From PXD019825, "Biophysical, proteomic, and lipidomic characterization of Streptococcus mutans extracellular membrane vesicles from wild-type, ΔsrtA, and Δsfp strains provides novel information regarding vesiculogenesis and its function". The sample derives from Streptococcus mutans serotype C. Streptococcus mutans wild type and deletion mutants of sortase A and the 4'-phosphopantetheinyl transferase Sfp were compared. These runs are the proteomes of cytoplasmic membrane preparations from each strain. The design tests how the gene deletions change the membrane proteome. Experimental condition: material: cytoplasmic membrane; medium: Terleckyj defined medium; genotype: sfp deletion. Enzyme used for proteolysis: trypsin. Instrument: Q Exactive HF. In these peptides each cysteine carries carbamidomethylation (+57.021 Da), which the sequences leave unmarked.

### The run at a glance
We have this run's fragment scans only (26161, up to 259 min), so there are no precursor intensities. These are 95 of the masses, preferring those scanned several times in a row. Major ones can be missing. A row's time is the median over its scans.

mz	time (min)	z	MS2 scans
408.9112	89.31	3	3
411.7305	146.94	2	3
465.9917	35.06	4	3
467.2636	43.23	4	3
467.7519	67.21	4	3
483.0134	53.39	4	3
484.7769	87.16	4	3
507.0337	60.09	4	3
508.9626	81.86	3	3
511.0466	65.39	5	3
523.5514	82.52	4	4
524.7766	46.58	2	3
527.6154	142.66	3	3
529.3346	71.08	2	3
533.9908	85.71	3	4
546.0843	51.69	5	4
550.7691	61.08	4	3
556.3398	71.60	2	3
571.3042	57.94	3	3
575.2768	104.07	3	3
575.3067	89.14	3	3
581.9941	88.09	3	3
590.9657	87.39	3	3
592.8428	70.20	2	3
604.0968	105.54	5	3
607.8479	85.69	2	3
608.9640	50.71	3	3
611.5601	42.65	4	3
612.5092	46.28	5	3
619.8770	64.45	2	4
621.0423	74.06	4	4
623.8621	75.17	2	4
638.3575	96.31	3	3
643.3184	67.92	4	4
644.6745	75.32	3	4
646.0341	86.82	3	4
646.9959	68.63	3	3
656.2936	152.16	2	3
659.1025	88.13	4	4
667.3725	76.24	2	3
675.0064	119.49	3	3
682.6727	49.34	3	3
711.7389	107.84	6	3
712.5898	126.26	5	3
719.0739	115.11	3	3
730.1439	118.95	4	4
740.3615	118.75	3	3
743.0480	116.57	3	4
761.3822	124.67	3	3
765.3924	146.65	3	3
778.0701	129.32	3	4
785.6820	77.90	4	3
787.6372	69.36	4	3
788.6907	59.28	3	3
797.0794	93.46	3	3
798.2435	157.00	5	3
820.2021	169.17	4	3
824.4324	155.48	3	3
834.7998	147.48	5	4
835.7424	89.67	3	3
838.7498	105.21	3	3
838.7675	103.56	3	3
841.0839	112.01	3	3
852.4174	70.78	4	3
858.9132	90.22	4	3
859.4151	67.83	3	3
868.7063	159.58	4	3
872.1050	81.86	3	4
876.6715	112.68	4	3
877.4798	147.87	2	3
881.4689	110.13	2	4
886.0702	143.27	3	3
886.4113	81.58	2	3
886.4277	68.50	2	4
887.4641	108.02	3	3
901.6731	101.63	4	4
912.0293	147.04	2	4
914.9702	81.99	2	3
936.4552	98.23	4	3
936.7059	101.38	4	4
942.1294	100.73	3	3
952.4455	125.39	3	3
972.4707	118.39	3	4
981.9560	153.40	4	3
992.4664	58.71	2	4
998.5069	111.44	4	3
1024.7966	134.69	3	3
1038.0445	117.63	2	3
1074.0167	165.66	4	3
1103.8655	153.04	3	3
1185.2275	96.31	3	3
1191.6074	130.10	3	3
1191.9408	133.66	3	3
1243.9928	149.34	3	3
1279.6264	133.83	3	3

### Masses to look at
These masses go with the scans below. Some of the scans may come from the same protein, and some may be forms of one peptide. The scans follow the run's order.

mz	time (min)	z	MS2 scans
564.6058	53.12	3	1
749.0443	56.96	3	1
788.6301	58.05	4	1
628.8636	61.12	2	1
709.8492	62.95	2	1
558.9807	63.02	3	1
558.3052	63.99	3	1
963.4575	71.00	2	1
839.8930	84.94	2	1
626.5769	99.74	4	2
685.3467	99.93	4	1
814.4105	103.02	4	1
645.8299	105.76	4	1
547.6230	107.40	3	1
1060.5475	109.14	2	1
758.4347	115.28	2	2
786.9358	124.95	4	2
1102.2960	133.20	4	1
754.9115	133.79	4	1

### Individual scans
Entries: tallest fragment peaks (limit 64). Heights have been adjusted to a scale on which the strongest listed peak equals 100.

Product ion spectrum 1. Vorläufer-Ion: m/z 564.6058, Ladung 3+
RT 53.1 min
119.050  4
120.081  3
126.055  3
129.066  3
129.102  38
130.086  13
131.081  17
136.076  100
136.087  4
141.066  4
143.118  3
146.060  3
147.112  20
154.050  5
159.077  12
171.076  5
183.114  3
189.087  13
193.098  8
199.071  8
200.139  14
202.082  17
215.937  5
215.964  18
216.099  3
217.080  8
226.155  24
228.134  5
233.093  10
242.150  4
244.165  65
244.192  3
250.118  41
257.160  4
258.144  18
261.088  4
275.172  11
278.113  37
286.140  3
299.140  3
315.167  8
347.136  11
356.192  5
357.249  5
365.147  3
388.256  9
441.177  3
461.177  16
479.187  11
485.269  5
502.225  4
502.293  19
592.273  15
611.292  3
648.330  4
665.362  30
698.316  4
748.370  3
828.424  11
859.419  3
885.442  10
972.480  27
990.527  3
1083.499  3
Peak identities: 147.112 -> y1+ | 275.172 -> y2+ | 388.256 -> y3+ | 502.293 -> y4+ | 665.362 -> y5+ | 828.424 -> y6+ | 885.442 -> y7+ | 972.480 -> y8+ | 278.113 -> b2+ | 365.147 -> b3+ | 479.187 -> b4+ | 592.273 -> b5+ | 129.102 -> y1-H2O+ | 130.086 -> y1-NH3+ | 257.160 -> y2-H2O+ | 258.144 -> y2-NH3+ | 485.269 -> y4-NH3+ | 648.330 -> y5-NH3+ | 1083.499 -> y9-NH3+ | 261.088 -> b2-NH3+ | 347.136 -> b3-H2O+ | 461.177 -> b4-H2O+ | 250.118 -> a2+ | 200.139 -> int NL-CO | 202.082 -> int SN | 216.099 -> int QS | 228.134 -> int NL | 242.150 -> int LQ | 315.167 -> int SNL | 356.192 -> int NLQ | 441.177 -> int YYN | 136.076 -> Y immonium
Sequence: NYSNLQSGYYNLQK - 99%

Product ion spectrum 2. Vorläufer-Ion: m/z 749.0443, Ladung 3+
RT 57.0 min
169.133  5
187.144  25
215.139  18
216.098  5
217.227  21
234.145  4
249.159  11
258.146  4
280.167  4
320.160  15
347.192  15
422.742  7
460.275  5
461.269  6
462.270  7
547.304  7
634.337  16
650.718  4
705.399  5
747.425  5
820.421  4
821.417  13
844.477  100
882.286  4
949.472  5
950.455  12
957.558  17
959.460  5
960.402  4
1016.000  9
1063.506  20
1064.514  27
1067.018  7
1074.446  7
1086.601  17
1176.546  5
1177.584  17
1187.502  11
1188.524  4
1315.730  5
Peak identities: 347.192 -> y3+ | 460.275 -> y4+ | 547.304 -> y5+ | 634.337 -> y6+ | 747.425 -> y7+ | 844.477 -> y8+ | 422.742 -> y8++ | 957.558 -> y9+ | 1086.601 -> y10+ | 1315.730 -> y12+ | 1016.000 -> y18++ | 215.139 -> b2+ | 258.146 -> y2-H2O+ | 950.455 -> y17-NH3++ | 187.144 -> a2+ | 216.098 -> int TN
Sequence: LTNNNDEETKELPLSSLAEK - 99%

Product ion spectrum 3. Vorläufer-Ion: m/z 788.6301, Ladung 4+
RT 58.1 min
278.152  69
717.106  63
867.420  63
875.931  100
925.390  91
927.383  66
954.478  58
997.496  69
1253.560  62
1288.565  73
Peak identities: 278.152 -> y2+ | 925.390 -> y8+ | 1253.560 -> y11+ | 875.931 -> y16++ | 1288.565 -> b11+ | 867.420 -> y16-NH3++
Sequence: LTNNNDEETKELPLSSLAEKTNSESEMK - 60%

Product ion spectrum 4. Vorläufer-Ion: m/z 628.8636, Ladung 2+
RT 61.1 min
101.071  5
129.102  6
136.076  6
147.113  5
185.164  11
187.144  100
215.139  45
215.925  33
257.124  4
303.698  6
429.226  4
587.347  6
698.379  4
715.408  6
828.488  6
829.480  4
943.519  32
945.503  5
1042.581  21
Peak identities: 147.113 -> y1+ | 587.347 -> y5+ | 715.408 -> y6+ | 828.488 -> y7+ | 943.519 -> y8+ | 1042.581 -> y9+ | 215.139 -> b2+ | 429.226 -> b4+ | 129.102 -> y1-H2O+ | 698.379 -> y6-NH3+ | 187.144 -> a2+ | 257.124 -> int QQ | 101.071 -> Q immonium
Sequence: TLVDLQQQLAK - 99%

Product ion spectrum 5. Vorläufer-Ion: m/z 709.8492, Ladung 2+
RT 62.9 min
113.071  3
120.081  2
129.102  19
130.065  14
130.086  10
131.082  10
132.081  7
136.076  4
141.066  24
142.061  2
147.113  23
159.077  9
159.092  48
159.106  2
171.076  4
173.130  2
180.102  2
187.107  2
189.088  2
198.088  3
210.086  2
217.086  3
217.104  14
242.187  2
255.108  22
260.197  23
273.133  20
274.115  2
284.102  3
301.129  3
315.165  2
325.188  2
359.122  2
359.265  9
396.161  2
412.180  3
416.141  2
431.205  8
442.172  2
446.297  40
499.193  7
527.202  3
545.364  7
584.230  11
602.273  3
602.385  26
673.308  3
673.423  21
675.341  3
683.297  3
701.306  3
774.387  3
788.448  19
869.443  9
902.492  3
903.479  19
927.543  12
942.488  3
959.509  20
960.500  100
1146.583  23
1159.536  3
Peak identities: nothing assigned
Sequence: none found

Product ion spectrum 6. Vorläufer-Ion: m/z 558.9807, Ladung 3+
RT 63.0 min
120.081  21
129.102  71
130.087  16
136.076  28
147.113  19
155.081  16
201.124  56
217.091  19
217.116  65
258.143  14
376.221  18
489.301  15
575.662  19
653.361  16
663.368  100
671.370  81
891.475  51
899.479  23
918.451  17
Peak identities: nothing assigned
Sequence: not identified

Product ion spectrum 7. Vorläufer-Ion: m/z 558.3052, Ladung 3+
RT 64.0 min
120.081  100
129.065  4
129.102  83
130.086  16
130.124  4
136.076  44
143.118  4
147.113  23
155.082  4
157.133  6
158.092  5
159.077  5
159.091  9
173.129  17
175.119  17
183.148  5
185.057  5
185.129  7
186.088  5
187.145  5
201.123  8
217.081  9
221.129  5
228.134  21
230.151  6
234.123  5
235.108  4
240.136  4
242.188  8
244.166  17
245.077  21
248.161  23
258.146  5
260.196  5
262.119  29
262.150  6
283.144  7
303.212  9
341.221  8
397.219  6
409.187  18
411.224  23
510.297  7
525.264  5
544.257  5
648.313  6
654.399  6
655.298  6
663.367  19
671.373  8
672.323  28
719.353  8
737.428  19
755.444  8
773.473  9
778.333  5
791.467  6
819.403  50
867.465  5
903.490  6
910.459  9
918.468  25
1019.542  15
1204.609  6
Peak identities: 147.113 -> y1+ | 248.161 -> y2+ | 411.224 -> y3+ | 672.323 -> y5+ | 819.403 -> y6+ | 918.468 -> y7+ | 1204.609 -> y10+ | 129.065 -> b2+ | 228.134 -> b3+ | 341.221 -> b4+ | 654.399 -> b7+ | 755.444 -> b8+ | 129.102 -> y1-H2O+ | 130.086 -> y1-NH3+ | 230.151 -> y2-H2O+ | 655.298 -> y5-NH3+ | 737.428 -> b8-H2O+ | 158.092 -> int NA-CO | 173.129 -> int TV-CO | 186.088 -> int NA | 201.123 -> int TV | 234.123 -> int FN-CO | 242.188 -> int IK | 262.119 -> int FN | 409.187 -> int FNF | 120.081 -> F immonium | 136.076 -> Y immonium
Sequence: AGVIKNATVFNFYTK - 99%

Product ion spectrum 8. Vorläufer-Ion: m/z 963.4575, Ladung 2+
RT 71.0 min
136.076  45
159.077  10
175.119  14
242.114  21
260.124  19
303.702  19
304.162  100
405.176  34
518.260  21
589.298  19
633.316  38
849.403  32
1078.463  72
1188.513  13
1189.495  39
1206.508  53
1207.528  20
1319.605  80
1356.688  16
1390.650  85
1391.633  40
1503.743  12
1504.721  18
Peak identities: 175.119 -> y1+ | 304.162 -> y2+ | 633.316 -> y5+ | 849.403 -> y7+ | 1078.463 -> y9+ | 1206.508 -> y10+ | 1319.605 -> y11+ | 1390.650 -> y12+ | 1503.743 -> y13+ | 159.077 -> b2+ | 260.124 -> b3+ | 1188.513 -> y10-H2O+ | 1189.495 -> y10-NH3+ | 242.114 -> b3-H2O+ | 405.176 -> b4-H2O+ | 518.260 -> b5-H2O+ | 589.298 -> b6-H2O+ | 136.076 -> Y immonium
Sequence: SATYLALQNDTDLTDER - 99%

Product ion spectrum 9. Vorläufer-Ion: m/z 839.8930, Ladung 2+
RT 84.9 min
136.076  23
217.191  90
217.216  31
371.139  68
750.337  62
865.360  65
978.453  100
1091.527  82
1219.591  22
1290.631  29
Peak identities: 750.337 -> y6+ | 865.360 -> y7+ | 978.453 -> y8+ | 1091.527 -> y9+ | 1219.591 -> y10+ | 1290.631 -> y11+ | 371.139 -> b3-H2O+
Sequence: EMQAQLLDSMDLER - 90%

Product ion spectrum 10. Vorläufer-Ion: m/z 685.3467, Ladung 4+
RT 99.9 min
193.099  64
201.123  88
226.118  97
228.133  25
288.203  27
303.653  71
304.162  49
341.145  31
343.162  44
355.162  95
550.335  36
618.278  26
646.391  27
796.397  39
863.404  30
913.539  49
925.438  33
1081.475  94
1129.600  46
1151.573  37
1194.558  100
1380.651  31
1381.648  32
Peak identities: 863.404 -> y7+ | 1081.475 -> y9+ | 1194.558 -> y10+ | 1380.651 -> y12+ | 201.123 -> b2+ | 1381.648 -> y12+ 13C
Sequence: SIGSVEVPQEAFLSVLSMDDDDKKK with an M+1 precursor - 60%

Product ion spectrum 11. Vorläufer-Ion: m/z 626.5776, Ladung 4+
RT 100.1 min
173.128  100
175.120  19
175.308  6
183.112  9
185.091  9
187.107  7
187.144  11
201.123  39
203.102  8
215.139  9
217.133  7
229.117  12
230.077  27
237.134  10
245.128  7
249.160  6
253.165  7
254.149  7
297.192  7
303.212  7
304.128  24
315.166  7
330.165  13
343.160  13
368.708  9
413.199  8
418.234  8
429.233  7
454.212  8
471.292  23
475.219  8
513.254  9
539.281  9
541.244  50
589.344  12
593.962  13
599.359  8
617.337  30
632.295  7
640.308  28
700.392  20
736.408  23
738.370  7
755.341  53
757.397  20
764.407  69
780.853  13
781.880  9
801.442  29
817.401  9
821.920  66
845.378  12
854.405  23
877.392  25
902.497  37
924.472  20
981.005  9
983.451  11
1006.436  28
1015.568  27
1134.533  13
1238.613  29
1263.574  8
Peak identities: 303.212 -> y2+ | 418.234 -> y3+ | 877.392 -> y8+ | 1006.436 -> y9+ | 1134.533 -> y10+ | 1263.574 -> y11+ | 632.295 -> y11++ | 738.370 -> y13++ | 781.880 -> y14++ | 817.401 -> y15++ | 924.472 -> y17++ | 981.005 -> y18++ | 201.123 -> b2+ | 315.166 -> b3+ | 757.397 -> b7+ | 183.112 -> b2-H2O+ | 173.128 -> a2+ | 343.160 -> int NDI | 429.233 -> int SLVE
Sequence: TVNDILTLASLVEKEGATDDDRK - 99%
Another precursor seems to contribute: LRPSYFPFTEPSVEVDVSCFK, charge 4, m/z 626.81; its peaks: 454.212 -> y3+ | 541.244 -> y4+ | 617.337 -> b5+ | 640.308 -> y5+ | 755.341 -> y6+ | 764.407 -> b6+ | 854.405 -> y7+ | 983.451 -> y8+ | 1238.613 -> b10+

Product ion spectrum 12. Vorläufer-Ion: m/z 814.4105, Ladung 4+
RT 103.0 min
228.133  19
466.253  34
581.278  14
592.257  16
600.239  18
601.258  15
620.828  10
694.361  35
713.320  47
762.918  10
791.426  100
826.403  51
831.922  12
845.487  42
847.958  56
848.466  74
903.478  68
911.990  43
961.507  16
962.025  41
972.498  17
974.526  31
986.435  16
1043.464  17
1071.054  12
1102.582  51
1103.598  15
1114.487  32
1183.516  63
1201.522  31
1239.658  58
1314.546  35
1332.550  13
Peak identities: nothing assigned
Sequence: no confident match

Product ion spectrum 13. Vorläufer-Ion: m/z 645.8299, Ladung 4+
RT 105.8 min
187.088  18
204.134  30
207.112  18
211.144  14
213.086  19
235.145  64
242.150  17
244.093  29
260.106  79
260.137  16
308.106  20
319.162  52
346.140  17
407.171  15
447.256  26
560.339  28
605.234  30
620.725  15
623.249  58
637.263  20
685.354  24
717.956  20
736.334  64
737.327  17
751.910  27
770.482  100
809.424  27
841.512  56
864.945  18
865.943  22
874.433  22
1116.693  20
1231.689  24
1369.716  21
Peak identities: 204.134 -> y2+ | 319.162 -> y3+ | 447.256 -> y4+ | 560.339 -> y5+ | 770.482 -> y7+ | 841.512 -> y8+ | 1116.693 -> y10+ | 1231.689 -> y11+ | 751.910 -> y14++ | 809.424 -> y15++ | 260.106 -> b2+ | 407.171 -> b3+ | 623.249 -> b5+ | 736.334 -> b6+ | 864.945 -> y16-NH3++ | 605.234 -> b5-H2O+ | 211.144 -> int PI | 244.093 -> int QD | 308.106 -> int CF
Sequence: VCFSEIVQDAAEDFKAPIIKDGK - 99%

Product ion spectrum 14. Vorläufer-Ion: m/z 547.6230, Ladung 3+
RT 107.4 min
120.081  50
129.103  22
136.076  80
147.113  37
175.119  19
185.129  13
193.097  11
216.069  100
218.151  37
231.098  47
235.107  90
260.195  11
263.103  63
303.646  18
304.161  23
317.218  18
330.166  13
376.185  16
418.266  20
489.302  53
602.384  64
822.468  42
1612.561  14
Peak identities: 147.113 -> y1+ | 260.195 -> y2+ | 418.266 -> y4+ | 489.302 -> y5+ | 602.384 -> y6+ | 822.468 -> y8+ | 263.103 -> b2+ | 376.185 -> b3+ | 129.103 -> y1-H2O+ | 235.107 -> a2+ | 185.129 -> int LA | 120.081 -> F immonium | 136.076 -> Y immonium
Sequence: DFLATGDVGYLAASIK - 99%

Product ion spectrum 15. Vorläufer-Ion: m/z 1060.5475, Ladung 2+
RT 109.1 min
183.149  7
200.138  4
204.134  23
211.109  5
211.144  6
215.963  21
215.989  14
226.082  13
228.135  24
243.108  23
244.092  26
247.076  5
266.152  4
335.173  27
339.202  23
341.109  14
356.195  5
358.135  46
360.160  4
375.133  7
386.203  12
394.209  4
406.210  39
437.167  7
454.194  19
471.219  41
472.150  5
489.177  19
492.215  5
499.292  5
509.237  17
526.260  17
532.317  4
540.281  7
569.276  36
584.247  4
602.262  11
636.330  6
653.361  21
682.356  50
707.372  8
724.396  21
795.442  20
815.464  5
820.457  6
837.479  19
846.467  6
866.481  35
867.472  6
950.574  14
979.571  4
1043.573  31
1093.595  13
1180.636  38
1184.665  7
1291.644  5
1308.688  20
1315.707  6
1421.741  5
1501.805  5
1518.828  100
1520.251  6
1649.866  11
Peak identities: 204.134 -> y2+ | 335.173 -> y3+ | 406.210 -> y4+ | 569.276 -> y5+ | 682.356 -> y6+ | 795.442 -> y7+ | 866.481 -> y8+ | 979.571 -> y9+ | 1093.595 -> y10+ | 1180.636 -> y11+ | 1308.688 -> y12+ | 1518.828 -> y14+ | 1649.866 -> y15+ | 228.135 -> b2+ | 356.195 -> b3+ | 471.219 -> b4+ | 602.262 -> b5+ | 1501.805 -> y14-NH3+ | 211.109 -> b2-NH3+ | 454.194 -> b4-NH3+ | 584.247 -> b5-H2O+ | 200.138 -> a2+ | 183.149 -> int PL-CO | 211.144 -> int PL | 243.108 -> int NQ | 244.092 -> int QD | 247.076 -> int DM | 339.202 -> int PLQ | 358.135 -> int NQD | 375.133 -> int QDM | 386.203 -> int SNIA | 489.177 -> int NQDM | 653.361 -> int PLQSNI
Sequence: INQDMPLQSNIAILYAMGK - 99%

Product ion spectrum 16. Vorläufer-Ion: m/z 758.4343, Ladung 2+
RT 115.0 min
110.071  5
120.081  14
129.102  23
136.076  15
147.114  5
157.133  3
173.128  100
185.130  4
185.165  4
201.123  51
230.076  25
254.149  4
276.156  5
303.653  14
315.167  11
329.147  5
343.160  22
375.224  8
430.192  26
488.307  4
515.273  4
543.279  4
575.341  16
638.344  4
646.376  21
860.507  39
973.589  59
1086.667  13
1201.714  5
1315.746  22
Peak identities: 147.114 -> y1+ | 276.156 -> y2+ | 375.224 -> y3+ | 488.307 -> y4+ | 575.341 -> y5+ | 646.376 -> y6+ | 860.507 -> y8+ | 973.589 -> y9+ | 1086.667 -> y10+ | 1201.714 -> y11+ | 1315.746 -> y12+ | 201.123 -> b2+ | 315.167 -> b3+ | 430.192 -> b4+ | 543.279 -> b5+ | 129.102 -> y1-H2O+ | 638.344 -> b6-H2O+ | 173.128 -> a2+ | 157.133 -> int LA-CO | 185.130 -> int LA | 230.076 -> int ND | 329.147 -> int VND | 343.160 -> int NDI
Sequence: TVNDILTLASLVEK - 99%

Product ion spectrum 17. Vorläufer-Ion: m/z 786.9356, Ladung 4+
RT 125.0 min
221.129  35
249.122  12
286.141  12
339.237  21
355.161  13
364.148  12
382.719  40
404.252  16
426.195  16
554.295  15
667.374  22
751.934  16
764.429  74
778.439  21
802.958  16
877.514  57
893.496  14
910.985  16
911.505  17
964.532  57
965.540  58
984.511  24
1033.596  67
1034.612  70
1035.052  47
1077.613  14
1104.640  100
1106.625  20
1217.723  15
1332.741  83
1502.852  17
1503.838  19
Peak identities: 404.252 -> y3+ | 778.439 -> y6+ | 877.514 -> y7+ | 1033.596 -> y9+ | 1104.640 -> y10+ | 1217.723 -> y11+ | 1332.741 -> y12+ | 1502.852 -> y14+ | 751.934 -> y14++ | 893.496 -> b9+ | 964.532 -> b10+ | 1077.613 -> b11+ | 221.129 -> int TF-CO | 249.122 -> int TF | 286.141 -> int GID | 339.237 -> int PLK | 355.161 -> int PAAD | 364.148 -> int TFD | 426.195 -> int PAADA | 965.540 -> b10+ 13C
Sequence: ISPLKPAADAITFDTTGIDIAGVVNFIEKK - 90%

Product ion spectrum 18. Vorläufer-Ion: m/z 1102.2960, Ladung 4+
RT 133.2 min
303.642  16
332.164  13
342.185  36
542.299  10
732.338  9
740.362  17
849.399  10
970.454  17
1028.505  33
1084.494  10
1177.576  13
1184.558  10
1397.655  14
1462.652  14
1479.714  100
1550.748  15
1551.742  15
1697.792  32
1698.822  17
Peak identities: 970.454 -> y8+ | 1084.494 -> y9+ | 1479.714 -> y13+ | 740.362 -> y13++ | 1550.748 -> y14+ | 1697.792 -> y15+ | 849.399 -> y15++ | 332.164 -> b3+ | 542.299 -> b5+ | 342.185 -> int MPI | 1551.742 -> y14+ 13C
Sequence: TVMPIPEGNITDKDVDNVLANLDEIFAPGQLNHSDQINEK with an M+2 precursor - 25% or TVMPIPEGNITDKDVDNVLAN(deam)LDEIFAPGQLNHSDQINEK with an M+1 precursor - 20% or TVMPIPEGNITDKDVDN(deam)VLANLDEIFAPGQLNHSDQINEK with an M+1 precursor - 10% or TVMPIPEGN(deam)ITDKDVDNVLANLDEIFAPGQLNHSDQINEK with an M+1 precursor - 5%

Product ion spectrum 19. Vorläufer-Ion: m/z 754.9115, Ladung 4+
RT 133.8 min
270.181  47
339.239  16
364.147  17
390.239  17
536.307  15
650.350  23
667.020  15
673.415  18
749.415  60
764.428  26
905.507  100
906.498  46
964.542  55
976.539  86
Compared with scan 17, the neutral mass is about 128.10 Da lighter. Recurring here: scan 17's b10+. Moved by the same mass: that scan's y6+ to 650.350 (y5+ here), y7+ to 749.415 (y6+ here), y9+ to 905.507 (y8+ here), y10+ to 976.539 (y9+ here).
Peak identities: 536.307 -> y4+ | 650.350 -> y5+ | 749.415 -> y6+ | 905.507 -> y8+ | 976.539 -> y9+ | 270.181 -> b5++ | 964.542 -> b10+ | 339.239 -> int PLK | 364.147 -> int TFD
Sequence: ISPLKPAADAITFDTTGIDIAGVVNFIEK - 90%

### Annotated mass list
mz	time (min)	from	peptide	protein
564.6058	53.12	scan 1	NYSNLQSGYYNLQK	mltG
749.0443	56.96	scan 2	LTNNNDEETKELPLSSLAEK	mltG
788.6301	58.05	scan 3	LTNNNDEETKELPLSSLAEKTNSESEMK (uncertain)	mltG, if the peptide is right
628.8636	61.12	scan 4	TLVDLQQQLAK	cmk
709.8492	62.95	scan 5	unassigned	-
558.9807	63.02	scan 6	unassigned	-
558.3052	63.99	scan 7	AGVIKNATVFNFYTK	mltG
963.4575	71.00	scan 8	SATYLALQNDTDLTDER	cmk
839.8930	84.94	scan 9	EMQAQLLDSMDLER	lepA
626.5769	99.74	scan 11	TVNDILTLASLVEKEGATDDDRK	mltG
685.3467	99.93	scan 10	SIGSVEVPQEAFLSVLSMDDDDKKK with an M+1 precursor (uncertain)	lepA, if the peptide is right
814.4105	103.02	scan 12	unassigned	-
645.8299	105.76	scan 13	VCFSEIVQDAAEDFKAPIIKDGK	histidine kinase (A0AAX1K4I9)
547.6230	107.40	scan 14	DFLATGDVGYLAASIK	lepA
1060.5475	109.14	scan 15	INQDMPLQSNIAILYAMGK	mltG
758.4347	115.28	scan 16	TVNDILTLASLVEK	mltG
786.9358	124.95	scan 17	ISPLKPAADAITFDTTGIDIAGVVNFIEKK	cmk
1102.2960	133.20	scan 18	TVMPIPEGNITDKDVDNVLANLDEIFAPGQLNHSDQINEK with an M+2 precursor (only a guess)	mltG, if the peptide is right
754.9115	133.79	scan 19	ISPLKPAADAITFDTTGIDIAGVVNFIEK	cmk

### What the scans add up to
- Scans 1, 2, 7, 11, 15 and 16: 6 peptides of Endolytic murein transglycosylase (mltG, Q8DSP6). These scans cover residues 158-177, 301-315, 318-331, 472-494 and 504-522 of its 614 residues. Scans 3 and 18 may belong here too.
- Scans 4, 8, 17 and 19: 4 peptides of Cytidylate kinase (cmk, Q8DV23). These scans cover residues 40-56, 112-122 and 190-219 of its 227 residues.
- Scans 9 and 14: 2 peptides of Elongation factor 4 (lepA, Q8DTF3). These scans cover residues 44-57 and 257-272 of its 611 residues. Scan 10 may belong here too.